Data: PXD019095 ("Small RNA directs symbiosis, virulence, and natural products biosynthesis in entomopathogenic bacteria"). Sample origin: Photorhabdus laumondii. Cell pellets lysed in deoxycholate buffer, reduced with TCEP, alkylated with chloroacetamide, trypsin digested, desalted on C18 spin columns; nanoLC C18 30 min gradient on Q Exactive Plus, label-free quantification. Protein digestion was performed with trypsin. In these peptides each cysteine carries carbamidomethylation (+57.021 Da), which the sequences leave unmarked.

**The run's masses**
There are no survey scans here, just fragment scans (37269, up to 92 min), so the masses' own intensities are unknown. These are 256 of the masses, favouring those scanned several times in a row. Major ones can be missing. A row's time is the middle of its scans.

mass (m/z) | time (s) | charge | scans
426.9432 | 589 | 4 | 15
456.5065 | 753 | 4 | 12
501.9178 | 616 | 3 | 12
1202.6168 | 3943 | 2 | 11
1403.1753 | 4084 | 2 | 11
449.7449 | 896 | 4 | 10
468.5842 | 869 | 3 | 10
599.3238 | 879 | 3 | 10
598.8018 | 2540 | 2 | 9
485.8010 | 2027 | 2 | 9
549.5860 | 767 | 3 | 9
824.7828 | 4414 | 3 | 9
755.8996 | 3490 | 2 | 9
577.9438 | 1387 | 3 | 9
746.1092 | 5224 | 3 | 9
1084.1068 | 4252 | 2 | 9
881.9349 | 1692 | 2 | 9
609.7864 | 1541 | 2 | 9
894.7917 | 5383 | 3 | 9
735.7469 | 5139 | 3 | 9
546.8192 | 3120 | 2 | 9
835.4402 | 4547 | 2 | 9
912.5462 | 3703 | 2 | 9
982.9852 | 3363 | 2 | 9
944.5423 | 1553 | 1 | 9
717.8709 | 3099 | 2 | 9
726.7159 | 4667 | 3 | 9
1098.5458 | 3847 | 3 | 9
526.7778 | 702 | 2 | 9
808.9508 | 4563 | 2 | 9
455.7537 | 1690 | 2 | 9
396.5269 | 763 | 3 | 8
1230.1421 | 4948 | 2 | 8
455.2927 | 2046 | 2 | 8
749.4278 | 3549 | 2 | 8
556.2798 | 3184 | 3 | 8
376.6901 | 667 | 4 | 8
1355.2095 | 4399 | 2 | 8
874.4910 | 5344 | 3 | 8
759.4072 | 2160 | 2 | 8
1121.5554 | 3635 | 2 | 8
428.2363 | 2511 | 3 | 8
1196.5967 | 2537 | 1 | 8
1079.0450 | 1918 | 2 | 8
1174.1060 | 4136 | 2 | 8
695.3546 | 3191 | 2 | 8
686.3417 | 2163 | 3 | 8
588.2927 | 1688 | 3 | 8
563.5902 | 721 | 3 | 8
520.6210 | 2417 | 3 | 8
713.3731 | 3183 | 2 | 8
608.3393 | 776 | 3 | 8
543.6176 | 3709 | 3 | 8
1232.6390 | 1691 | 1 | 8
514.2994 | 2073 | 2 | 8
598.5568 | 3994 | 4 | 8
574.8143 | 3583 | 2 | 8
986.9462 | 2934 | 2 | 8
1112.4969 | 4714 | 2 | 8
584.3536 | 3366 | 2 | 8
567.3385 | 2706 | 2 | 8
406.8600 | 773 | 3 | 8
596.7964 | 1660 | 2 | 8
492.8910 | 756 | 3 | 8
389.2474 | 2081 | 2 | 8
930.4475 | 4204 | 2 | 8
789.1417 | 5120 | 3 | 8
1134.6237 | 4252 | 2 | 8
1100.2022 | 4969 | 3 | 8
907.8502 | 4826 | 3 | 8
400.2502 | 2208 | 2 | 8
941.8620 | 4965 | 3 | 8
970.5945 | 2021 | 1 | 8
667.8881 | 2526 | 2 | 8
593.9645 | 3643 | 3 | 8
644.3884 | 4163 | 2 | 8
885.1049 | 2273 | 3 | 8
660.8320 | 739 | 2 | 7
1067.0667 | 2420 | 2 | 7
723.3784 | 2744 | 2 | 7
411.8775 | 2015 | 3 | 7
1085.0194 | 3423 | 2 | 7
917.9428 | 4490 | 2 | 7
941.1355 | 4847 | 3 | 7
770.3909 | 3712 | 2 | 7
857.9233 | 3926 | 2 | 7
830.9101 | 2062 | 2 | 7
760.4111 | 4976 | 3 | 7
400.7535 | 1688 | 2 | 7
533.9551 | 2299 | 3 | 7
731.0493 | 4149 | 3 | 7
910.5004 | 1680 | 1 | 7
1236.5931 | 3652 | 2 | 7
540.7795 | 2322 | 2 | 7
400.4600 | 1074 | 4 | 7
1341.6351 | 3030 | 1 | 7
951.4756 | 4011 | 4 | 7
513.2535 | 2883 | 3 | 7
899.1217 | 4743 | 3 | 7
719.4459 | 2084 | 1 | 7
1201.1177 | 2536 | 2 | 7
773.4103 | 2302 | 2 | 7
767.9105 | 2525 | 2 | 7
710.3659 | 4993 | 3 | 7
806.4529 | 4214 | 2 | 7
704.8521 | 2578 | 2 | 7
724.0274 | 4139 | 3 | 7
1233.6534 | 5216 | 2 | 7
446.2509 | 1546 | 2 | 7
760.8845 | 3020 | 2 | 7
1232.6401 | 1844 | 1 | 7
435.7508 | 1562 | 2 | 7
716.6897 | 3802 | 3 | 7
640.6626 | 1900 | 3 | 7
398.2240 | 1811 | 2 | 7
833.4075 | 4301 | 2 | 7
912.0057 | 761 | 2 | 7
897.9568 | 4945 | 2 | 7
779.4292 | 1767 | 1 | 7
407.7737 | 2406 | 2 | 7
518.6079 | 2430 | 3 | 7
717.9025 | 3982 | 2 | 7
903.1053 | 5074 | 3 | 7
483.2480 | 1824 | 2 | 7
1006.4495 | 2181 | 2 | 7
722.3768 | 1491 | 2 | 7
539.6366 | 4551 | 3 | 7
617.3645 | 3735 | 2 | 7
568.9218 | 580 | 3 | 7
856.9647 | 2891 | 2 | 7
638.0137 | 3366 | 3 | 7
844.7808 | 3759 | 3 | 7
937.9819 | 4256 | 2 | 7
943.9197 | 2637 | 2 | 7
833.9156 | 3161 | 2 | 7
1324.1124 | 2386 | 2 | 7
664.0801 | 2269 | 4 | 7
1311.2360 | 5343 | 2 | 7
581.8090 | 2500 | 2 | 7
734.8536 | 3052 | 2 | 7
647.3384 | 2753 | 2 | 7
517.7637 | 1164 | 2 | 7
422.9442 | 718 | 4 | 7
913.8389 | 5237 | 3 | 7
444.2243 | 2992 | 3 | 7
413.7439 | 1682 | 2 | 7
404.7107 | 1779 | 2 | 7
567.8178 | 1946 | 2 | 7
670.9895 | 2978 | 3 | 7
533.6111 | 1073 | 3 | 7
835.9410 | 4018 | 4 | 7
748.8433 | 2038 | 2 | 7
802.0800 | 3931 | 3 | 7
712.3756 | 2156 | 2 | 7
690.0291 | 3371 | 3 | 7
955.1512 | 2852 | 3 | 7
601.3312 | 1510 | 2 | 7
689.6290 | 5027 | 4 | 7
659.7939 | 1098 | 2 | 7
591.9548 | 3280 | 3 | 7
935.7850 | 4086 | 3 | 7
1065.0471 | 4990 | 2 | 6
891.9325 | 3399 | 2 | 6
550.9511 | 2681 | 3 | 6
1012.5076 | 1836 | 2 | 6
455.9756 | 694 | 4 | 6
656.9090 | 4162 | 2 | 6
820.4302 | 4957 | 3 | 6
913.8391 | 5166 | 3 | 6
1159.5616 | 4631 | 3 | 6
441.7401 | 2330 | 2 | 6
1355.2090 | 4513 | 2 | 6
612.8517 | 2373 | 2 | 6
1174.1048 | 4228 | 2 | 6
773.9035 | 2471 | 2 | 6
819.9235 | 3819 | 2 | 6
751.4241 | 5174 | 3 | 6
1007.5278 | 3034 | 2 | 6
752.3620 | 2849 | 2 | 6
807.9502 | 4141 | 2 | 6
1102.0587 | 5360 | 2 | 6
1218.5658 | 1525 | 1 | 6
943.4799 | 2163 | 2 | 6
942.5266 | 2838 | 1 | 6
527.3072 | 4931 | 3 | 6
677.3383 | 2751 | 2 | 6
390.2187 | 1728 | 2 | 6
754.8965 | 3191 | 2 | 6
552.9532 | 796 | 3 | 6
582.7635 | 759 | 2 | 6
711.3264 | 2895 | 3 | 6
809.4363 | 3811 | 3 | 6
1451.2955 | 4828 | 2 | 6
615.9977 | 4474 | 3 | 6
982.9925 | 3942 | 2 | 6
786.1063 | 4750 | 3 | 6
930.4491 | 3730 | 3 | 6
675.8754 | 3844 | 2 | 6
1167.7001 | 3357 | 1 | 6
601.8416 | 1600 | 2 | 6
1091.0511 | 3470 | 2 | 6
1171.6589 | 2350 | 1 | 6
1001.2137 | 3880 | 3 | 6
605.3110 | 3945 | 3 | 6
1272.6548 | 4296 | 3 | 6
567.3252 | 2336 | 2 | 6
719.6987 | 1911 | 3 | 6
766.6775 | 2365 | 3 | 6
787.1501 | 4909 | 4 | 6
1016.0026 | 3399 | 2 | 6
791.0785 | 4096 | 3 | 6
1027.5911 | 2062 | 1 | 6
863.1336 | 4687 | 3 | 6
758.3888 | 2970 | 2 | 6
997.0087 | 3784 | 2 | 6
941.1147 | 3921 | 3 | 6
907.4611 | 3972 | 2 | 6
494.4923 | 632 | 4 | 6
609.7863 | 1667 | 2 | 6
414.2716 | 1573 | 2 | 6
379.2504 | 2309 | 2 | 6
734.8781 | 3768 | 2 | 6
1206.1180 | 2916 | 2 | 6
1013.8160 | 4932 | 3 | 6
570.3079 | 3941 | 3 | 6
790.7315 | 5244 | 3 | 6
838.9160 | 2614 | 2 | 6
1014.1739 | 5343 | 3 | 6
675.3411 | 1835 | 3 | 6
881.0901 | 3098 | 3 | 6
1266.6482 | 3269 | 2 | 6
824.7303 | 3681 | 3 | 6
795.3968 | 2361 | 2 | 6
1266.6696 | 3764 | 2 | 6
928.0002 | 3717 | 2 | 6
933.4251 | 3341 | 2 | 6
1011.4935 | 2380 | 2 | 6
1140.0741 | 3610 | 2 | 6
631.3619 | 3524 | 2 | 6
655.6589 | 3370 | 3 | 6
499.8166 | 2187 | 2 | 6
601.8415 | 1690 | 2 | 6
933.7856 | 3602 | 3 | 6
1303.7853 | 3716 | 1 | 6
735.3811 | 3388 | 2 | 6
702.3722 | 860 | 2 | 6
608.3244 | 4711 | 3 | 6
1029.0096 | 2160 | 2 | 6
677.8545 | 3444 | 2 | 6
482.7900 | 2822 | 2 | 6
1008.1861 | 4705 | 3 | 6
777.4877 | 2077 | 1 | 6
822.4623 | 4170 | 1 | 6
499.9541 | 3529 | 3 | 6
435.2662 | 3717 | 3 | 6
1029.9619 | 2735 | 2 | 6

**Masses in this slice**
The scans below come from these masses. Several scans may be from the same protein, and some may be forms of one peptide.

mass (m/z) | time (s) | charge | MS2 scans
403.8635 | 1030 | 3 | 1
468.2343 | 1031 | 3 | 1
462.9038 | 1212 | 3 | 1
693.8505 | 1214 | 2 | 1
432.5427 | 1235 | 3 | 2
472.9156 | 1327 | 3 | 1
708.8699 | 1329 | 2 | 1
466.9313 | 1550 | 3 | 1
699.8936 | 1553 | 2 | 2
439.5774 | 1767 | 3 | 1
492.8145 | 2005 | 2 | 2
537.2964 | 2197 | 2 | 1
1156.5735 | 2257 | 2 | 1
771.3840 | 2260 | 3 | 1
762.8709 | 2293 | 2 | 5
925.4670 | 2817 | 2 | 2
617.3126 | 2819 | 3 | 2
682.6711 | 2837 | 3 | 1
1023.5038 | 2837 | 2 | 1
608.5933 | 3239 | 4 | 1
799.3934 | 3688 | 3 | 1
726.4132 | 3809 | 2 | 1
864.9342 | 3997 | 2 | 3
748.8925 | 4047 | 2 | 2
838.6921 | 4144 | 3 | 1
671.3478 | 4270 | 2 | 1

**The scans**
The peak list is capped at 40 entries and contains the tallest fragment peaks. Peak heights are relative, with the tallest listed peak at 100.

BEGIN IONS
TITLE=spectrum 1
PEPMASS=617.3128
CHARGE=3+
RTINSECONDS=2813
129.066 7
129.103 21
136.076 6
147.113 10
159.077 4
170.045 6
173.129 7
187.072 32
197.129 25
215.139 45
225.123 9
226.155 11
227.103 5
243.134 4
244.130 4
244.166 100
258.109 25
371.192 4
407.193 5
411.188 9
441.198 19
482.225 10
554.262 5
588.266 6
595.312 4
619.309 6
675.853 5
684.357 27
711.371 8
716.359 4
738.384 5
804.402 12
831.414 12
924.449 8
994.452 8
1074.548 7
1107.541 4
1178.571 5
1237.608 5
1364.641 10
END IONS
Annotated peaks: y2 244.166 | a2 215.139 | int. GE 187.072 | y6 684.357 | int. GEA 258.109 | y1-H2O 129.103 | int. PEVD 441.198 | y14++ 804.402 | y2-H2O 226.155 | b5-H2O 482.225 | y1 147.113 | b2-H2O 225.123 | b4-H2O 411.188 | y12++ 711.371 | y9 1074.548 | Imm-Y 136.076 | y10++ 619.309 | int. PE 227.103 | int. YDK 407.193 | y11++ 675.853 | y10 1237.608 | int. YDKF 554.262 | b6-H2O 595.312 | b2 243.134 | int. GE-CO 159.077 | int. IGEA 371.192 | int. DK 244.130
Peptide matches:
- EIGEALYDKFPEVDPK	99%
From: Protein IscX (iscX, A0A6L9JQT2)

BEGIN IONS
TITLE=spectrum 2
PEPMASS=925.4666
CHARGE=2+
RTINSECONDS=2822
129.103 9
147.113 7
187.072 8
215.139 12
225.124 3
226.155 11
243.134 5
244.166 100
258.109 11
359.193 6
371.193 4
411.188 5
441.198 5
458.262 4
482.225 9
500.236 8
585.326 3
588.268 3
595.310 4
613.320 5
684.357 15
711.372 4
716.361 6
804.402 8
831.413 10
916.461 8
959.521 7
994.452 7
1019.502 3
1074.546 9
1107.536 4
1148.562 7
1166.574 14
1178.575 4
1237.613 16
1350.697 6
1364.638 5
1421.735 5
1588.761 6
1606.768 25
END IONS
Same neutral mass as scan 1, at another charge and at about the same time. Recurring here: that scan's b2, y1, y2, y6, y9, y10, y12++ and y14++.
Annotated peaks: y2 244.166 | b14 1606.768 | y10 1237.613 | y6 684.357 | b10 1166.574 | a2 215.139 | int. GEA 258.109 | y2-H2O 226.155 | y1-H2O 129.103 | y9 1074.546 | b5-H2O 482.225 | y14++ 804.402 | p-H2O++ 916.461 | int. GE 187.072 | b5 500.236 | y8 959.521 | y1 147.113 | b10-H2O 1148.562 | b14-H2O 1588.761 | y11 1350.697 | y3 359.193 | int. PEVD 441.198 | b2 243.134 | b6 613.320 | b4-H2O 411.188 | y12 1421.735 | b6-H2O 595.310 | int. IGEA 371.193 | y4 458.262 | y12++ 711.372 | b9 1019.502 | a6 585.326 | b2-H2O 225.124
Peptide matches:
- EIGEALYDKFPEVDPK	99%
From: Protein IscX (iscX, A0A6L9JQT2)

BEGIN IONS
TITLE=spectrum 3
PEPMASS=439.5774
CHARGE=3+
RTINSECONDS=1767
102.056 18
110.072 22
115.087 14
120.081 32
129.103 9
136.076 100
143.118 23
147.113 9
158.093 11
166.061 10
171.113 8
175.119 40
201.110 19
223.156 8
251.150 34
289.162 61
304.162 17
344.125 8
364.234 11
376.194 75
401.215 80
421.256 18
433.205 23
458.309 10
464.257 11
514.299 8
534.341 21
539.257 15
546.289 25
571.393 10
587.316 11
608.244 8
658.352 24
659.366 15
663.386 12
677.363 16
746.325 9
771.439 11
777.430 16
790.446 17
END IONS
Annotated peaks: y1 175.119 | y4 546.289 | b6 658.352 | y3 433.205 | Imm-E 102.056 | y2 304.162 | b6 iso1 659.366 | b5 587.316 | y8-NH3++ 464.257 | b7 771.439 | y1-NH3 158.093
Peptide matches:
- SRETLALIEER	99%
From: Arsenate reductase (arsC, A0A6L9JIQ8)
Likely interfering peptide: IHIGLENYSGGR, charge 3, m/z 439.23; its peaks: b2 251.150 | y3 289.162 | b3 364.234 | y4 376.194 | b4 421.256 | b5 534.341 | y5 539.257 | b6 663.386 | b7 777.430

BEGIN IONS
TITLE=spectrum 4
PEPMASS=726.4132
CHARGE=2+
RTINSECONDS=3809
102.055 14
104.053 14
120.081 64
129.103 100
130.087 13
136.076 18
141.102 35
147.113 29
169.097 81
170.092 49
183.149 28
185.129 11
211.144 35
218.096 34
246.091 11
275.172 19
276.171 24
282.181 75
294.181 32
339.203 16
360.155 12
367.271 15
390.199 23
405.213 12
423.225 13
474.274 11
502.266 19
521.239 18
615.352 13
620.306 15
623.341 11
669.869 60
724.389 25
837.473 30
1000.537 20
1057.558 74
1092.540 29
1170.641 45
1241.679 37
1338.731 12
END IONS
Annotated peaks: y1-H2O 129.103 | int. PA 169.097 | b3 282.181 | y9 1057.558 | Imm-F 120.081 | y12++ 669.869 | y10 1170.641 | y11 1241.679 | b2 211.144 | int. PA-CO 141.102 | y2 294.181 | y7 837.473 | y1 147.113 | a2 183.149 | y6 724.389 | y2-H2O 276.171 | y8 1000.537 | int. PALGY 502.266 | Imm-Y 136.076 | int. PALG 339.203 | Imm-E 102.055 | b6 615.352 | y1-NH3 130.087 | y3 423.225 | y3-H2O 405.213 | y12 1338.731 | y5 623.341 | int. AL 185.129
Peptide matches:
- IPALGYITTVEFK	99%
From: Protein TonB (tonB, A0A6L9JM82)

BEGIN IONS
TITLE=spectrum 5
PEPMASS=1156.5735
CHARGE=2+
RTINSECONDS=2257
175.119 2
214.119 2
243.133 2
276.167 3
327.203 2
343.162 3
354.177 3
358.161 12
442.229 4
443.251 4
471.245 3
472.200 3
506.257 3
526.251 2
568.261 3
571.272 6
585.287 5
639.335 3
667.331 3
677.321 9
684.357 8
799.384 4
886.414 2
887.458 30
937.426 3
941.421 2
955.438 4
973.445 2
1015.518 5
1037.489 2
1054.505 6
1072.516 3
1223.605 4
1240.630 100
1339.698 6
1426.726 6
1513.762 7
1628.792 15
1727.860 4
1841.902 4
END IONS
Annotated peaks: y11 1240.630 | y8 887.458 | y15 1628.792 | b3 358.161 | y6 677.321 | b6 684.357 | y14 1513.762 | y12 1339.698 | b10-H2O 1054.505 | y13 1426.726 | y9 1015.518 | b5 585.287 | y17 1841.902 | b9-H2O 955.438 | y11-NH3 1223.605 | a4 443.251 | int. DINV 442.229 | b7 799.384 | y16 1727.860 | int. DIN 343.162 | y2 276.167 | b4 471.245 | int. PQQ 354.177 | b6-NH3 667.331 | b5-NH3 568.261 | int. EDIN 472.200 | y4 506.257 | b10 1072.516 | b2 243.133 | b8 886.414 | b9 973.445 | y1 175.119 | int. INV 327.203 | int. NV 214.119
Peptide matches:
- IEDINVDSSVPQQPIGNTETR	99%
From: Inosine/xanthosine triphosphatase (plu0558, Q7N901)

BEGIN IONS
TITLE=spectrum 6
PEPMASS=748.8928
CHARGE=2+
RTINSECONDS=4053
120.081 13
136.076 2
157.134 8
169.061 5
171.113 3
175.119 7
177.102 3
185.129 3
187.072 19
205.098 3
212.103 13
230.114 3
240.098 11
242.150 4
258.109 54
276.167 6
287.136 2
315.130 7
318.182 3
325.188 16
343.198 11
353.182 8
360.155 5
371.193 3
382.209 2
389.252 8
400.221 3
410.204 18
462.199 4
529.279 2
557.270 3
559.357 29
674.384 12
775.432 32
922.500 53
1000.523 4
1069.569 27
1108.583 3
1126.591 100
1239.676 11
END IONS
Annotated peaks: y10 1126.591 | b3 258.109 | y8 922.500 | y7 775.432 | y5 559.357 | y9 1069.569 | b2 187.072 | b5-H2O 410.204 | Imm-F 120.081 | y6 674.384 | a4 343.198 | y11 1239.676 | b3-H2O 240.098 | int. AI-CO 157.134 | y3 389.252 | b4-H2O 353.182 | y1 175.119 | y2 276.167 | b2-H2O 169.061 | int. GAI 242.150 | int. GF 205.098 | a3 230.114 | b4 371.193 | int. IGF 318.182 | int. GF-CO 177.102 | int. AI 185.129 | y10-H2O 1108.583 | int. IG 171.113 | b6-H2O 557.270
Peptide matches:
- EGAIGFFTDGILTR	99%
From: Inosine/xanthosine triphosphatase (plu0558, Q7N901)

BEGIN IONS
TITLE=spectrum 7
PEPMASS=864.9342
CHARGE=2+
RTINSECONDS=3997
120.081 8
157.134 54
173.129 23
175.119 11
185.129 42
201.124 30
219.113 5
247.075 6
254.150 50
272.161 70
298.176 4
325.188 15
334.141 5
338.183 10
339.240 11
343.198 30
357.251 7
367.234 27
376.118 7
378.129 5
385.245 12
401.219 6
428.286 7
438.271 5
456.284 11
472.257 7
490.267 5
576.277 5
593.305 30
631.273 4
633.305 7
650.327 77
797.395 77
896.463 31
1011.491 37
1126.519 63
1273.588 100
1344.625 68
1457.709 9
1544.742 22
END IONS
Annotated peaks: y11 1273.588 | y7 797.395 | y6 650.327 | b3 272.161 | y12 1344.625 | y10 1126.519 | a2 157.134 | b3-H2O 254.150 | b2 185.129 | y9 1011.491 | y8 896.463 | y5 593.305 | int. IS 201.124 | b4-H2O 367.234 | int. IS-CO 173.129 | y14 1544.742 | b4 385.245 | b5 456.284 | y1 175.119 | y2 338.183 | y13 1457.709 | Imm-F 120.081 | a4 357.251 | a5 428.286 | y6-NH3 633.305 | int. VFGP 401.219 | b5-H2O 438.271 | int. FDD 378.129 | int. AFD 334.141 | y5-NH3 576.277 | int. AF 219.113
Peptide matches:
- AISLAFDDVFGPGTYR	99%
From: Inosine/xanthosine triphosphatase (plu0558, Q7N901)

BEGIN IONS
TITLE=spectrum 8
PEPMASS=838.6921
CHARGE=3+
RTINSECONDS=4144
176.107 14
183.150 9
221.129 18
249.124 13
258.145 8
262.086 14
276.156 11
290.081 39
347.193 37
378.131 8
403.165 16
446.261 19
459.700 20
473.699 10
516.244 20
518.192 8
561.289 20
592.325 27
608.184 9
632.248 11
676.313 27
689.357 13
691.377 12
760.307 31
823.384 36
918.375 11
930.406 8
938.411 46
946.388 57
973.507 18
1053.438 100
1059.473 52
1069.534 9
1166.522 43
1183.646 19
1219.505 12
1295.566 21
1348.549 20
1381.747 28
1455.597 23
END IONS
Annotated peaks: y9 1053.438 | b7 946.388 | b8 1059.473 | y8 938.411 | y10 1166.522 | int. CE 290.081 | y3 347.193 | y7 823.384 | b6 760.307 | y6 676.313 | y12 1455.597 | y11 1295.566 | y5 561.289 | int. ICEL 516.244 | b10 1348.549 | y4 446.261 | a2 221.129 | int. ICE 403.165 | int. CE-CO 262.086 | b2 249.124 | b9 1219.505 | b5 632.248 | y2 276.156 | b7++ 473.699 | int. CELD 518.192 | int. DDF 378.131 | y2-H2O 258.145
Peptide matches:
- FTDMHQWICELDDFDDVAEK	99%
From: Protein IscX (iscX, A0A6L9JQT2)
Likely interfering peptide: AVVTTSTLYVVPTPIGNLGDITQR, charge 3, m/z 839.13; its peaks: y6 689.357 | y9 973.507 | y11 1183.646 | y13 1381.747

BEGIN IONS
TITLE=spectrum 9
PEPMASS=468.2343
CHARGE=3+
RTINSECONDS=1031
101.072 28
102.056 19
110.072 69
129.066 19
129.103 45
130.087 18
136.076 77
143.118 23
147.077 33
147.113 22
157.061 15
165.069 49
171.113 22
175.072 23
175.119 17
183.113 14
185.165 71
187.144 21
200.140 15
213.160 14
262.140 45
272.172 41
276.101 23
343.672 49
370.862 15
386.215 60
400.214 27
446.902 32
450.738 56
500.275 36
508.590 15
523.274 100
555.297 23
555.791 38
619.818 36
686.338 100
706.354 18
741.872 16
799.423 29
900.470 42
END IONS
Annotated peaks: y4 523.274 | y5 686.338 | Imm-Y 136.076 | Imm-H 110.072 | y3 386.215 | y7++ 450.738 | y5++ 343.672 | y4++ 262.140 | y7 900.470 | y2 272.172 | y9-NH3++ 555.791 | y10-NH3++ 619.818 | y8++ 500.275 | p-CH4SO+++ 446.902 | y6 799.423 | Imm-Q 101.072 | y6++ 400.214 | y9-H2O++ 555.297 | b2 276.101 | y1 175.119
Peptide matches:
- M[Oxidation]QQVTIYHNPR	99%
From: Arsenate reductase (arsC, A0A6L9JIQ8)

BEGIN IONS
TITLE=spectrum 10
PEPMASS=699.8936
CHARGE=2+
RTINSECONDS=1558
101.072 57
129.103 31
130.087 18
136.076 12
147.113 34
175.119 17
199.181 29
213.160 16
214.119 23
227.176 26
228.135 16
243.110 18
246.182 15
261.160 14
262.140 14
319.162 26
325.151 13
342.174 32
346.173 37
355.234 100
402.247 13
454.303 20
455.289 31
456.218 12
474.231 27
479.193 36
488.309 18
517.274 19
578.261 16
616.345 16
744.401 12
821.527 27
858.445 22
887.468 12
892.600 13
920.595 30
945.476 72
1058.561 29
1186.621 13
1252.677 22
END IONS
Annotated peaks: y4 479.193 | y1 147.113 | y1-H2O 129.103 | b8 920.595 | a2 199.181 | b7 821.527 | y3 319.162 | b2 227.176 | b11 1252.677 | y1-NH3 130.087 | y5 578.261 | y2 262.140 | a8 892.600 | y8 887.468
Peptide matches:
- LIERPIVVCGDK	99%
From: Arsenate reductase (arsC, A0A6L9JIQ8)
Likely interfering peptide: VNQLSNQVDNLR, charge 2, m/z 700.37; its peaks: y1 175.119 | b2 214.119 | b3 342.174 | y3 402.247 | y4 517.274 | y5 616.345 | y6 744.401 | y7 858.445 | y8 945.476 | y9 1058.561 | y10 1186.621

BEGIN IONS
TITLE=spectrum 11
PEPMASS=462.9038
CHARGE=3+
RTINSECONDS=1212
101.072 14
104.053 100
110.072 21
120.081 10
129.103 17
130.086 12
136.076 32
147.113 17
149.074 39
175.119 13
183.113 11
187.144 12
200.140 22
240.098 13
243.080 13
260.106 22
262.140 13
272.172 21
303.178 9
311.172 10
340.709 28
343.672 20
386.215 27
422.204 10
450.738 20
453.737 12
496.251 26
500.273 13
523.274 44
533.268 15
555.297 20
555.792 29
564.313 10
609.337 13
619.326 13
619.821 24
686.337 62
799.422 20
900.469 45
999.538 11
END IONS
Relative to scan 9, the neutral mass is about 15.99 Da lighter. The peaks in common include that scan's y4, y4++, y5, y5++, y6, y7, y7++ and y8++. Shifted by that mass: scan 9's b2 to 260.106.
Annotated peaks: Imm-M 104.053 | y5 686.337 | y7 900.469 | y4 523.274 | Imm-Y 136.076 | y9-NH3++ 555.792 | y3 386.215 | y10-NH3++ 619.821 | b2 260.106 | Imm-H 110.072 | y2 272.172 | y9-H2O++ 555.297 | y7++ 450.738 | y6 799.422 | y5++ 343.672 | Imm-Q 101.072 | y1 175.119 | y8++ 500.273 | y4++ 262.140 | y10-H2O++ 619.326 | b2-NH3 243.080 | y8 999.538
Peptide matches:
- MQQVTIYHNPR	99%
From: Arsenate reductase (arsC, A0A6L9JIQ8)

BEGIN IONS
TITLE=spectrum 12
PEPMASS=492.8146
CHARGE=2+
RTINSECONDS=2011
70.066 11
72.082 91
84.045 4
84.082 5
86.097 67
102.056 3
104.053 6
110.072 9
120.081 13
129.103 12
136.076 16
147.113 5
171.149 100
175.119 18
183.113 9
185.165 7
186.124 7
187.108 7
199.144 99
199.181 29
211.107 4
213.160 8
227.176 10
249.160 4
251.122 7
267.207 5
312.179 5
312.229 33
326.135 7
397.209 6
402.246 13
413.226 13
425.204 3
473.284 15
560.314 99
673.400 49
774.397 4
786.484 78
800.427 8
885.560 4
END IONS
Annotated peaks: Imm-V 72.082 | Imm-L/I 86.097 | y1 175.119 | b2-NH3 183.113 | Imm-K-NH3 84.082
Peptide matches:
- AKIVLLGDR	60%
- another sequence or form	40%
From: RecBCD enzyme subunit RecD (recD, A0A6L9JNU3), if the peptide is right

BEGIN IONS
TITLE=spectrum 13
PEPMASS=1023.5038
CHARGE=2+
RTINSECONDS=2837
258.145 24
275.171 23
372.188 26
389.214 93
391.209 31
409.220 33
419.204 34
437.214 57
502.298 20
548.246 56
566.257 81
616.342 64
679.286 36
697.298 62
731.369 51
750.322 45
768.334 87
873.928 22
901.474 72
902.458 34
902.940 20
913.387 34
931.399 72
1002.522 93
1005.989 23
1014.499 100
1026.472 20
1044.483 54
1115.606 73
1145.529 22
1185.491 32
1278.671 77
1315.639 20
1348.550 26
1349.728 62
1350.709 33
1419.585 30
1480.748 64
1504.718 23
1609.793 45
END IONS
Annotated peaks: p-H2O++ 1014.499 | y9 1002.522 | y3 389.214 | b7 768.334 | b5 566.257 | y11 1278.671 | y10 1115.606 | b8 931.399 | y8 901.474 | y5 616.342 | y13 1480.748 | b6 697.298 | b4 437.214 | b5-H2O 548.246 | b9 1044.483 | y6 731.369 | b7-H2O 750.322 | y14 1609.793 | b6-H2O 679.286 | b8-H2O 913.387 | b4-H2O 419.204 | a4 409.220 | y3-NH3 372.188 | y2-NH3 258.145 | y2 275.171 | b10 1145.529 | y15++ 873.928 | b9-H2O 1026.472 | y4 502.298 | b12 1315.639
Peptide matches:
- ELGHEMAYLTGIDNINQK	99%
From: Inosine/xanthosine triphosphatase (plu0558, Q7N901)

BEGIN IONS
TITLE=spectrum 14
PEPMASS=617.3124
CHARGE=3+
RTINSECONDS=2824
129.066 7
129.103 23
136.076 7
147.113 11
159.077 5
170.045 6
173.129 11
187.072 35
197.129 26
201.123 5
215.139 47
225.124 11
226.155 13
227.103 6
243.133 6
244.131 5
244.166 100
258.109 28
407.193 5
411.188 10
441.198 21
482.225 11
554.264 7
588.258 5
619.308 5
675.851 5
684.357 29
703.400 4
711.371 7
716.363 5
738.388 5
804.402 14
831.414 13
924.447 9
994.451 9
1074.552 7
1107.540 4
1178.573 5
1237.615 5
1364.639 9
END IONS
The same precursor as scan 1 and at about the same time. Recurring here: scan 1's y2, y6, y9, y10, y10++, y11++, y12++ and y14++.
Annotated peaks: y2 244.166 | a2 215.139 | int. GE 187.072 | y6 684.357 | int. GEA 258.109 | y1-H2O 129.103 | int. PEVD 441.198 | y14++ 804.402 | y2-H2O 226.155 | b5-H2O 482.225 | b2-H2O 225.124 | y1 147.113 | b4-H2O 411.188 | Imm-Y 136.076 | int. YDKF 554.264 | y12++ 711.371 | y9 1074.552 | b2 243.133 | int. PE 227.103 | int. YDK 407.193 | y10++ 619.308 | y11++ 675.851 | int. GE-CO 159.077 | int. DK 244.131 | y10 1237.615
Peptide matches:
- EIGEALYDKFPEVDPK	99%
From: Protein IscX (iscX, A0A6L9JQT2)

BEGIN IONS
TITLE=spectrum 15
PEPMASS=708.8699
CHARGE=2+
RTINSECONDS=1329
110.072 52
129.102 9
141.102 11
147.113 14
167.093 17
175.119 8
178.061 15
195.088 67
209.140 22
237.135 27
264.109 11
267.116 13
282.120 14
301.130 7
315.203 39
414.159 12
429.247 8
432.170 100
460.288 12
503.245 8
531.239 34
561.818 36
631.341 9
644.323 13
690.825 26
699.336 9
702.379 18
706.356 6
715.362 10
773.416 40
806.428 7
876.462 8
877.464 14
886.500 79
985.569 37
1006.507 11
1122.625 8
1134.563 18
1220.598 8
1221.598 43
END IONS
Annotated peaks: b3 432.170 | y9 886.500 | Imm-H 110.072 | y8 773.416 | y3 315.203 | y10 985.569 | y11++ 561.818 | b4 531.239 | int. HV 237.135 | int. HV-CO 209.140 | y7 702.379 | y1 147.113 | b5 644.323 | a2 267.116 | b3-H2O 414.159 | b6 715.362 | y6 631.341 | y1-H2O 129.102 | y4 429.247 | a4 503.245 | y11 1122.625 | int. YH 301.130
Peptide matches:
- MYHVIAATTNPAK	99%
From: Inosine/xanthosine triphosphatase (plu0558, Q7N901)

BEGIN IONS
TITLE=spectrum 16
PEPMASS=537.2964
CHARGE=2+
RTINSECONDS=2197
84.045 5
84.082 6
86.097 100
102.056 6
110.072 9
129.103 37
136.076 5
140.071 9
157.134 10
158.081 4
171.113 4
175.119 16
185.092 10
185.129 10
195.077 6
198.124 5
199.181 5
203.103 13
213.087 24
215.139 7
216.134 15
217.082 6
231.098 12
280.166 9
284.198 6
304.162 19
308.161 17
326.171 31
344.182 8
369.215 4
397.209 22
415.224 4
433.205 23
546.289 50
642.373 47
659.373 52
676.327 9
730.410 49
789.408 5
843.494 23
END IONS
Compared with scan 3, the neutral mass is about 243.13 Da lighter. Shared peaks include scan 3's y1, y2, y3 and y4. Moved by the same mass: that scan's b5 to 344.182 (b3 here).
Annotated peaks: Imm-L/I 86.097 | y5 659.373 | y4 546.289 | y6 730.410 | b3-H2O 326.171 | b2-H2O 213.087 | y3 433.205 | y7 843.494 | b4-H2O 397.209 | y2 304.162 | y1 175.119 | a2 203.103 | b2 231.098 | int. LA 185.129 | int. LA-CO 157.134 | b3 344.182 | int. TL 215.139 | a1 102.056 | Imm-E-H2O 84.045
Peptide matches:
- ETLALIEER	99%
From: Arsenate reductase (arsC, A0A6L9JIQ8)

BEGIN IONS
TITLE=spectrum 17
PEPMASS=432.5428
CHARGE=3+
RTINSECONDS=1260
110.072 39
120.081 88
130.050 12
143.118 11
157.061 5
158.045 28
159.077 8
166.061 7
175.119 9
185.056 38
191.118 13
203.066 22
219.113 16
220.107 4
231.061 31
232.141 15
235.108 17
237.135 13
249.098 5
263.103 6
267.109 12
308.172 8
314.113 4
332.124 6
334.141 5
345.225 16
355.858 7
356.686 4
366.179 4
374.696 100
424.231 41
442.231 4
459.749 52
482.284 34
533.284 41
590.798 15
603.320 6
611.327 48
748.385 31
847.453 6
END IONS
Annotated peaks: none
Peptide matches: unidentified

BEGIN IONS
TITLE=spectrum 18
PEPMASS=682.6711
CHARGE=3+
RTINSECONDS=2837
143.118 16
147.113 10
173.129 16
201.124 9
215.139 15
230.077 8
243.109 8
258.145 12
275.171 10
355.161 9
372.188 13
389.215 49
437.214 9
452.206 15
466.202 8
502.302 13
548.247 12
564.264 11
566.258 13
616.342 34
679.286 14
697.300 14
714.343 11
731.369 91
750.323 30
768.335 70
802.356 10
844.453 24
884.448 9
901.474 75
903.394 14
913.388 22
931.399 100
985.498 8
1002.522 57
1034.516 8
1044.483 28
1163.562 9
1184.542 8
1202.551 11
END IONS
Same neutral mass as scan 13, at another charge and at about the same time. Recurring here: that scan's b9, y2, y3, y4, y5, y6, y8 and y9.
Annotated peaks: b8 931.399 | y6 731.369 | y8 901.474 | b7 768.335 | y9 1002.522 | y3 389.215 | y5 616.342 | b7-H2O 750.323 | b9 1044.483 | y7 844.453 | b8-H2O 913.388 | a2 215.139 | b6 697.300 | a8 903.394 | b6-H2O 679.286 | y3-NH3 372.188 | b5 566.258 | y4 502.302 | b5-H2O 548.247 | y2-NH3 258.145 | b11 1202.551 | y6-NH3 714.343 | b10-H2O++ 564.264 | y1 147.113 | y2 275.171 | b4 437.214 | y8-NH3 884.448 | b11-H2O 1184.542 | y9-NH3 985.498 | int. DN 230.077 | int. NQ 243.109 | b8++ 466.202
Peptide matches:
- ELGHEMAYLTGIDNINQK	99%
From: Inosine/xanthosine triphosphatase (plu0558, Q7N901)

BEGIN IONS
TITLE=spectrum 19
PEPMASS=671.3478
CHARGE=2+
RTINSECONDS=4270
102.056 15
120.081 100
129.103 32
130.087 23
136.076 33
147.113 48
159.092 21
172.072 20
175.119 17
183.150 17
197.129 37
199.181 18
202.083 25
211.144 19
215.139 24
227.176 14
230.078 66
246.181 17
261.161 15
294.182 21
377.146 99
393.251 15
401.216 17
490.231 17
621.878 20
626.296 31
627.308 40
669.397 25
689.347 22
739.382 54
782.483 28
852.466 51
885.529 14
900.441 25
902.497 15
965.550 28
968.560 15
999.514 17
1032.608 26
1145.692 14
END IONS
Annotated peaks: Imm-F 120.081 | b3 377.146 | b2 230.078 | y6 739.382 | y7 852.466 | y1 147.113 | y1-H2O 129.103 | y5 626.296 | y8 965.550 | b8-NH3 900.441 | a2 202.083 | y1-NH3 130.087 | y2 294.182 | int. LI-CO 199.181 | b4 490.231 | int. FL 261.161 | int. LI 227.176
Peptide matches:
- NDFLIISNMFK	99%
From: Uncharacterized protein (GPY51_02150, A0A6L9JMU5)

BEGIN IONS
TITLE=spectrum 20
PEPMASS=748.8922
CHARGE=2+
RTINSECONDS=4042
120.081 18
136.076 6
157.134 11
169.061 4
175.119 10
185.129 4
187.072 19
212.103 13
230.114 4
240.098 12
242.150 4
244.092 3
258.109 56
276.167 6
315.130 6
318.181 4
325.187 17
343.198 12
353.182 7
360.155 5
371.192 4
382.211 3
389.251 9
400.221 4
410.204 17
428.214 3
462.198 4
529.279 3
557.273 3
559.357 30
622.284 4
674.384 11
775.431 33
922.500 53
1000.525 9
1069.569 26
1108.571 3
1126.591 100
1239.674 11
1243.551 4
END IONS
Same precursor as scan 6 and at about the same time. The peaks in common include that scan's y3, y5, y6, y7, y8, y9, y10 and y11.
Annotated peaks: y10 1126.591 | b3 258.109 | y8 922.500 | y7 775.431 | y5 559.357 | y9 1069.569 | b2 187.072 | Imm-F 120.081 | b5-H2O 410.204 | a4 343.198 | b3-H2O 240.098 | y6 674.384 | int. AI-CO 157.134 | y11 1239.674 | y1 175.119 | y3 389.251 | b4-H2O 353.182 | y2 276.167 | a3 230.114 | int. AI 185.129 | b2-H2O 169.061 | int. IGF 318.181 | a5 400.221 | b4 371.192 | int. GAI 242.150 | b5 428.214 | b6-H2O 557.273
Peptide matches:
- EGAIGFFTDGILTR	99%
From: Inosine/xanthosine triphosphatase (plu0558, Q7N901)

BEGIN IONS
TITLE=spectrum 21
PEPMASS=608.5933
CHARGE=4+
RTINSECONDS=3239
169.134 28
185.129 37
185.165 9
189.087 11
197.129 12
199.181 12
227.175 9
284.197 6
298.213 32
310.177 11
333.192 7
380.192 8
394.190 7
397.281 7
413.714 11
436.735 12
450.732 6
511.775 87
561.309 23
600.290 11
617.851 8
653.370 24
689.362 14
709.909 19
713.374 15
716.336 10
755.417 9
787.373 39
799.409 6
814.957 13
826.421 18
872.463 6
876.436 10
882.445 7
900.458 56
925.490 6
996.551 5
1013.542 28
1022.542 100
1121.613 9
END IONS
Annotated peaks: y8 1022.542 | y8++ 511.775 | b8 900.458 | b7 787.373 | int. AL 185.129 | int. ALI 298.213 | b9 1013.542 | int. VP-CO 169.134 | y11++ 653.370 | y9++ 561.309 | y12++ 709.909 | y6 826.421 | int. PVHHEI 713.374 | y5 689.362 | int. VP 197.129 | int. LI-CO 199.181 | b2 189.087 | int. PVHHE 600.290 | y6++ 413.714 | y2 310.177 | b6 716.336 | int. LI 227.175 | y9 1121.613 | y10++ 617.851 | int. HEI 380.192 | b7++ 394.190 | b8-H2O 882.445 | int. LALV 397.281 | y7 925.490 | b8++ 450.732 | int. ALV 284.197 | a8 872.463
Peptide matches:
- TSVYHQALILALVPVHHEIYK	99%
From: Inosine/xanthosine triphosphatase (plu0558, Q7N901)

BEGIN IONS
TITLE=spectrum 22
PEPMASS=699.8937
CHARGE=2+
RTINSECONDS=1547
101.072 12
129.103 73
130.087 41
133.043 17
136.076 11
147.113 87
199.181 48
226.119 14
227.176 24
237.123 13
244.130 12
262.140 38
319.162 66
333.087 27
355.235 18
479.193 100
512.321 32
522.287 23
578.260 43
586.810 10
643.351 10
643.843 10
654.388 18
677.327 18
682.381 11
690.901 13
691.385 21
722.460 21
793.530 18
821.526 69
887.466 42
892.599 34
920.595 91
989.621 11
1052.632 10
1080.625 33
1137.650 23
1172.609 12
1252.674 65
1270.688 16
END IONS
Same precursor as scan 10 and at about the same time. The peaks in common include that scan's b8, b11, y1, y2, y3, y4, y5 and y8.
Annotated peaks: y4 479.193 | b8 920.595 | y1 147.113 | y1-H2O 129.103 | b7 821.526 | y3 319.162 | b11 1252.674 | a2 199.181 | y5 578.260 | y8 887.466 | y1-NH3 130.087 | y2 262.140 | a8 892.599 | b9 1080.625 | b4 512.321 | int. CGD 333.087 | b2 227.176 | b10 1137.650 | y9++ 522.287 | p-NH3++ 691.385 | b6 722.460 | a7 793.530 | y6 677.327 | Imm-C(cam) 133.043 | y2-H2O 244.130 | y10 1172.609 | y11++ iso1 643.843 | y11++ 643.351 | y10++ 586.810 | a9 1052.632
Peptide matches:
- LIERPIVVCGDK	99%
From: Arsenate reductase (arsC, A0A6L9JIQ8)

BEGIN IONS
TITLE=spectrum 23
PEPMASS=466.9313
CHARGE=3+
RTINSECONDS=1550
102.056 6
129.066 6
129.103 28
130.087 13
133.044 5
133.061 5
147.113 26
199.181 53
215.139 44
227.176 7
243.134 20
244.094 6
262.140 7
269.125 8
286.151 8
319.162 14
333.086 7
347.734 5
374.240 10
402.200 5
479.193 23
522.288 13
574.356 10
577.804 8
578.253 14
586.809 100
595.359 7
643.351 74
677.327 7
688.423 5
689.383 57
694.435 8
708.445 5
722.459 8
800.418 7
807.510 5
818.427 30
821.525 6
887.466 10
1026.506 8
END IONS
Same neutral mass as scan 10, in a different charge state and at about the same time. Recurring here: that scan's b2, b7, y1, y2, y3, y4 and y8.
Annotated peaks: y10++ 586.809 | y11++ 643.351 | a2 199.181 | int. IE-CO 215.139 | y1-H2O 129.103 | y1 147.113 | y4 479.193 | int. IE 243.134 | y3 319.162 | y1-NH3 130.087 | y9++ 522.288 | y8 887.466 | b6 722.459 | y10-H2O++ 577.804 | int. ER 286.151 | b2 227.176 | y2 262.140 | int. CGD 333.086 | y6 677.327 | b7 821.525 | Imm-E 102.056 | Imm-C(cam) 133.044
Peptide matches:
- LIERPIVVCGDK	99%
From: Arsenate reductase (arsC, A0A6L9JIQ8)

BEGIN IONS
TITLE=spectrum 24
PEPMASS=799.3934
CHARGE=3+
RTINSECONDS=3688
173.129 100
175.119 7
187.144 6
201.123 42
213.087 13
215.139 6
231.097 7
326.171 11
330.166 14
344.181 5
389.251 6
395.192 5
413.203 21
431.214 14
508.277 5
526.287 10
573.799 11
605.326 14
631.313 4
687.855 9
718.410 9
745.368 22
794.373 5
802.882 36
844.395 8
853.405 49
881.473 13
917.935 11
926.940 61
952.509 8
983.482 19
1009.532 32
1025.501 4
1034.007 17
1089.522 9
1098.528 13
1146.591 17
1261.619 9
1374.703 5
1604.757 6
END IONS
Annotated peaks: none
Peptide matches: unidentified
A peptide near this m/z would explain some peaks: SIETLFTNDLDHGAYISETLR, charge 3, m/z 799.07; its peaks: y1 175.119 | b2 201.123 | b3 330.166 | y3 389.251 | b4 431.214 | y5 605.326 | y6 718.410 | y7 881.473 | y8 952.509 | y9 1009.532 | y10 1146.591 | y11 1261.619 | y12 1374.703

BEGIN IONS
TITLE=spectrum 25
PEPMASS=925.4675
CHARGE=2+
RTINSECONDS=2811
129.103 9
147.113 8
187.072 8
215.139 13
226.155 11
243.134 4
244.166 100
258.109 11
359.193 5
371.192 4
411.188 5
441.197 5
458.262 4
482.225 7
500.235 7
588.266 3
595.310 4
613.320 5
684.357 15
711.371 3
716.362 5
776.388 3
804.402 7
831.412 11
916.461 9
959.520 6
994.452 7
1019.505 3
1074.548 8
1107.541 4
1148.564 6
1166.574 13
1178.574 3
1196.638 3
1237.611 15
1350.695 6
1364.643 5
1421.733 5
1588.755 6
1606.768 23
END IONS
Same precursor as scan 2 and at about the same time. Shared peaks include scan 2's y6, y8, y9, y10, y11, y12, y12++ and y14++.
Annotated peaks: y2 244.166 | b14 1606.768 | y6 684.357 | y10 1237.611 | b10 1166.574 | a2 215.139 | y2-H2O 226.155 | int. GEA 258.109 | y1-H2O 129.103 | p-H2O++ 916.461 | y1 147.113 | y9 1074.548 | int. GE 187.072 | b5-H2O 482.225 | y14++ 804.402 | b5 500.235 | b10-H2O 1148.564 | y8 959.520 | y11 1350.695 | b14-H2O 1588.755 | int. PEVD 441.197 | y3 359.193 | b4-H2O 411.188 | y12 1421.733 | b6 613.320 | b2 243.134 | y4 458.262 | int. IGEA 371.192 | b6-H2O 595.310 | b9 1019.505 | b7 776.388 | y12++ 711.371
Peptide matches:
- EIGEALYDKFPEVDPK	99%
From: Protein IscX (iscX, A0A6L9JQT2)

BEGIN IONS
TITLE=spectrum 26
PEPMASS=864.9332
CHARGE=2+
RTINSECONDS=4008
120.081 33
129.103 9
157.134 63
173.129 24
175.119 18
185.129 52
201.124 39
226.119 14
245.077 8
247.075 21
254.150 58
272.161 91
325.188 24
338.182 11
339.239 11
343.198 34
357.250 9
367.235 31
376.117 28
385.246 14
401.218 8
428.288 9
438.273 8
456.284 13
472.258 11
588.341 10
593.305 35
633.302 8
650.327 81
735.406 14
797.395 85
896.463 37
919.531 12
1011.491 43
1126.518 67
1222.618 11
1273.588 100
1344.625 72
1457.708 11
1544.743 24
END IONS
The same precursor as scan 7 and at about the same time. Recurring here: that scan's y7, y8, y9, y10, y11, y12, y13 and y14.
Annotated peaks: y11 1273.588 | b3 272.161 | y7 797.395 | y6 650.327 | y12 1344.625 | y10 1126.518 | a2 157.134 | b3-H2O 254.150 | b2 185.129 | y9 1011.491 | int. IS 201.124 | y8 896.463 | y5 593.305 | Imm-F 120.081 | b4-H2O 367.235 | int. IS-CO 173.129 | y14 1544.743 | y1 175.119 | b4 385.246 | b5 456.284 | y13 1457.708 | y2 338.182 | a5 428.288 | a4 357.250 | int. VFGP 401.218 | y6-NH3 633.302 | b5-H2O 438.273
Peptide matches:
- AISLAFDDVFGPGTYR	99%
From: Inosine/xanthosine triphosphatase (plu0558, Q7N901)

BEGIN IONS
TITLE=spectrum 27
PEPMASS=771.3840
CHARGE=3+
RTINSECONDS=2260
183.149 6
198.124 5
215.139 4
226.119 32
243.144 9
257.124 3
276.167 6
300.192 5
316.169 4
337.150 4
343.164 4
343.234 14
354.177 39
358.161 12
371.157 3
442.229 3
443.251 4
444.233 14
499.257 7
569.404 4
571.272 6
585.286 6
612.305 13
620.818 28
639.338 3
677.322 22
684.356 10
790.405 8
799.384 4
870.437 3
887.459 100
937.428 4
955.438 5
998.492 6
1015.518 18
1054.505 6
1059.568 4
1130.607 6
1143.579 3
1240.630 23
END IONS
The same neutral mass as scan 5, at another charge and at about the same time. Recurring here: that scan's b5, b6, b7, y2, y6, y8, y9 and y11.
Annotated peaks: y8 887.459 | int. PQQ 354.177 | int. PQ 226.119 | y11++ 620.818 | y11 1240.630 | y6 677.322 | y9 1015.518 | y8++ 444.233 | y11-NH3++ 612.305 | b3 358.161 | b6 684.356 | y7 790.405 | y9-H2O++ 499.257 | y9-NH3 998.492 | y2 276.167 | b10-H2O 1054.505 | b5 585.286 | b9-H2O 955.438 | int. PQ-CO 198.124 | a2 215.139 | b7 799.384 | int. DIN 343.164 | y8-NH3 870.437 | int. QQ 257.124 | y10 1143.579 | int. DINV 442.229
Peptide matches:
- IEDINVDSSVPQQPIGNTETR	99%
From: Inosine/xanthosine triphosphatase (plu0558, Q7N901)

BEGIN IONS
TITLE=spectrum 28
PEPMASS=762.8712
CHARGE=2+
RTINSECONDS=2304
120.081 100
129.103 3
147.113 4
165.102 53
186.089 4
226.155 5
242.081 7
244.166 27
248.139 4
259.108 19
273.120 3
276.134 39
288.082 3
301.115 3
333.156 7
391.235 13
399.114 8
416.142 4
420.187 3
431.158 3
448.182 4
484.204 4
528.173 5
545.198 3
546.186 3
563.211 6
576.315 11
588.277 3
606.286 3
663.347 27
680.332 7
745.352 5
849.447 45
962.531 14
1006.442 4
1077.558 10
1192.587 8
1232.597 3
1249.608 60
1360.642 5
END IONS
Annotated peaks: none
Peptide matches: no reliable match

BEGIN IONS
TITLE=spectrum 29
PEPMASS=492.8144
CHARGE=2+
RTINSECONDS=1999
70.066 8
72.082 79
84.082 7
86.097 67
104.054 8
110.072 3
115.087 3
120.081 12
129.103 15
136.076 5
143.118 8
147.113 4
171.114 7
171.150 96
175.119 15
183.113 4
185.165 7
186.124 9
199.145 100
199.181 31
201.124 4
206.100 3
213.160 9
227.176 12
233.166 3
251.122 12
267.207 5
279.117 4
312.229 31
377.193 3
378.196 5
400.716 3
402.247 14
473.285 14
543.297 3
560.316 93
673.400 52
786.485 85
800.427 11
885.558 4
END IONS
Annotated peaks: Imm-V 72.082 | Imm-L/I 86.097 | y1 175.119 | Imm-K-NH3 84.082 | b2-NH3 183.113
Peptide matches:
- AKIVLLGDR	55%
- another sequence or form	45%
From: RecBCD enzyme subunit RecD (recD, A0A6L9JNU3), if the peptide is right

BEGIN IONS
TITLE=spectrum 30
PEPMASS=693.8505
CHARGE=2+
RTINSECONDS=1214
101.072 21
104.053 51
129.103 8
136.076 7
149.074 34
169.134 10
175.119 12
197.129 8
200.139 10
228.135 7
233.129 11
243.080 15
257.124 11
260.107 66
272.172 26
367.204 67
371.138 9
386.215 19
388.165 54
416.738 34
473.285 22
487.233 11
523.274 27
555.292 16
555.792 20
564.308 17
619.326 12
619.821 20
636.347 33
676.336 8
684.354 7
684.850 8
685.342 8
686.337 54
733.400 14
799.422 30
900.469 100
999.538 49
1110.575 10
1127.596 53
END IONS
The same neutral mass as scan 11, at another charge and at about the same time. The peaks in common include scan 11's y1, y2, y3, y4, y5, y6, y7 and y8.
Annotated peaks: y7 900.469 | b2 260.107 | b3 388.165 | y5 686.337 | y9 1127.596 | Imm-M 104.053 | y8 999.538 | y6 799.422 | y4 523.274 | y2 272.172 | Imm-Q 101.072 | y9-NH3++ 555.792 | y10-NH3++ 619.821 | y3 386.215 | y9++ 564.308 | y9-H2O++ 555.292 | b2-NH3 243.080 | y1 175.119 | y10-H2O++ 619.326 | int. QQ 257.124 | b4 487.233 | y9-NH3 1110.575 | int. QV-CO 200.139 | b3-NH3 371.138 | p-H2O++ 684.850 | p-NH3++ 685.342 | int. QV 228.135 | Imm-Y 136.076
Peptide matches:
- MQQVTIYHNPR	99%
From: Arsenate reductase (arsC, A0A6L9JIQ8)

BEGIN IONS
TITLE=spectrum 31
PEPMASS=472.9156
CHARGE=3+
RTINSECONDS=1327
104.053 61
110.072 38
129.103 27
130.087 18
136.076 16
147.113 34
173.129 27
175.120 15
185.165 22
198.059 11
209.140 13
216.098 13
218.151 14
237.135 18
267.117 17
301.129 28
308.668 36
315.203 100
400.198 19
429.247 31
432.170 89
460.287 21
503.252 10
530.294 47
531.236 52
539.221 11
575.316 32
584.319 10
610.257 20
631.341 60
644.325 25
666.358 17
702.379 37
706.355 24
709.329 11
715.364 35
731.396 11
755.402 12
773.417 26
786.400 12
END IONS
The same neutral mass as scan 15, in a different charge state and at about the same time. The peaks in common include that scan's b5, b6, y1, y3, y4, y6, y7 and y8.
Annotated peaks: y3 315.203 | b3 432.170 | Imm-M 104.053 | y6 631.341 | b4 531.236 | y5 530.294 | Imm-H 110.072 | y7 702.379 | b6 715.364 | y1 147.113 | y4 429.247 | int. YH 301.129 | y1-H2O 129.103 | y8 773.417 | b5 644.325 | int. YHV 400.198 | y1-NH3 130.087 | int. HV 237.135 | a2 267.117 | Imm-Y 136.076 | y2 218.151 | int. TN 216.098 | int. HV-CO 209.140 | b7 786.400 | y8-H2O 755.402 | a4 503.252
Peptide matches:
- MYHVIAATTNPAK	99%
From: Inosine/xanthosine triphosphatase (plu0558, Q7N901)

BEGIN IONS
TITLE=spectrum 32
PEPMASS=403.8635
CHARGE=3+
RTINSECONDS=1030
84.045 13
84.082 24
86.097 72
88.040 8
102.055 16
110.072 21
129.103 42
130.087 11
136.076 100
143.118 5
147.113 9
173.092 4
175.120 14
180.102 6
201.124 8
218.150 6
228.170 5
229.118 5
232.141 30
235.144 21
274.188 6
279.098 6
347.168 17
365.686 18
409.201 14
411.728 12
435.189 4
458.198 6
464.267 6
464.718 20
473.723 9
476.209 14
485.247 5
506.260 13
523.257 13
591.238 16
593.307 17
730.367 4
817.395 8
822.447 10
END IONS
Annotated peaks: Imm-Y 136.076 | Imm-L/I 86.097 | y2 232.141 | Imm-K-NH3 84.082 | y3 347.168 | Imm-E 102.055 | y5 591.238 | y1 175.120 | y4 476.209 | Imm-E-H2O 84.045 | b4 506.260 | int. DI-CO 201.124 | Imm-D 88.040 | y4-H2O 458.198 | int. YD 279.098 | b2 228.170 | int. DI 229.118
Peptide matches:
- VKYDIDEDGR	99%
From: Protein TonB (tonB, A0A6L9JM82)

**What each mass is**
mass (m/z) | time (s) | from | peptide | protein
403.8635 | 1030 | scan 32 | VKYDIDEDGR | tonB
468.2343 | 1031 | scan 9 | M[Oxidation]QQVTIYHNPR | arsC
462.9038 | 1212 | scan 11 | MQQVTIYHNPR | arsC
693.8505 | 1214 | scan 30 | MQQVTIYHNPR | arsC
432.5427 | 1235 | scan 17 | unknown | -
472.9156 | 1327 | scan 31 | MYHVIAATTNPAK | plu0558
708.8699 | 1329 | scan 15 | MYHVIAATTNPAK | plu0558
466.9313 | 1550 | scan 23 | LIERPIVVCGDK | arsC
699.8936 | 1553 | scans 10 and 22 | LIERPIVVCGDK | arsC
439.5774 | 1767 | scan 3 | SRETLALIEER | arsC
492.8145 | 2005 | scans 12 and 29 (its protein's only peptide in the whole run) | AKIVLLGDR (uncertain) | recD, if the peptide is right (rests on one peptide)
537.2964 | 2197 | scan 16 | ETLALIEER | arsC
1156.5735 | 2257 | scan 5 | IEDINVDSSVPQQPIGNTETR | plu0558
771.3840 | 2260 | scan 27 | IEDINVDSSVPQQPIGNTETR | plu0558
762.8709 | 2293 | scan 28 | unknown | -
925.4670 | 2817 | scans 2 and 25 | EIGEALYDKFPEVDPK | iscX
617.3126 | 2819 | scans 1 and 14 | EIGEALYDKFPEVDPK | iscX
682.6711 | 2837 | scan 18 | ELGHEMAYLTGIDNINQK | plu0558
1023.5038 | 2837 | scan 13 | ELGHEMAYLTGIDNINQK | plu0558
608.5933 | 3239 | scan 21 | TSVYHQALILALVPVHHEIYK | plu0558
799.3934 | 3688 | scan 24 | unknown | -
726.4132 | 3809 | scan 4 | IPALGYITTVEFK | tonB
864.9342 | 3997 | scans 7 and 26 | AISLAFDDVFGPGTYR | plu0558
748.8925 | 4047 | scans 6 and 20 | EGAIGFFTDGILTR | plu0558
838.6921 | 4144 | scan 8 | FTDMHQWICELDDFDDVAEK | iscX
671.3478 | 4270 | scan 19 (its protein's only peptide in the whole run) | NDFLIISNMFK | Uncharacterized protein (A0A6L9JMU5) (rests on one peptide)

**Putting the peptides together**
- Scans 1, 2, 8, 14 and 25: 2 peptides of Protein IscX (iscX, A0A6L9JQT2). These scans cover residues 10-25 and 29-48 of its 66 residues.
- Scans 3, 9, 10, 11, 16, 22, 23 and 30: 4 peptides of Arsenate reductase (arsC, A0A6L9JIQ8). These scans cover residues 1-11, 15-25 and 92-103 of its 118 residues.
- Scans 4 and 32: 2 peptides of Protein TonB (tonB, A0A6L9JM82). These scans cover residues 167-176 and 207-219 of its 226 residues.
- Scans 5, 6, 7, 13, 15, 18, 20, 21, 26, 27 and 31: 6 peptides of Inosine/xanthosine triphosphatase (plu0558, Q7N901). These scans cover residues 1-13, 16-52 and 119-171 of its 176 residues.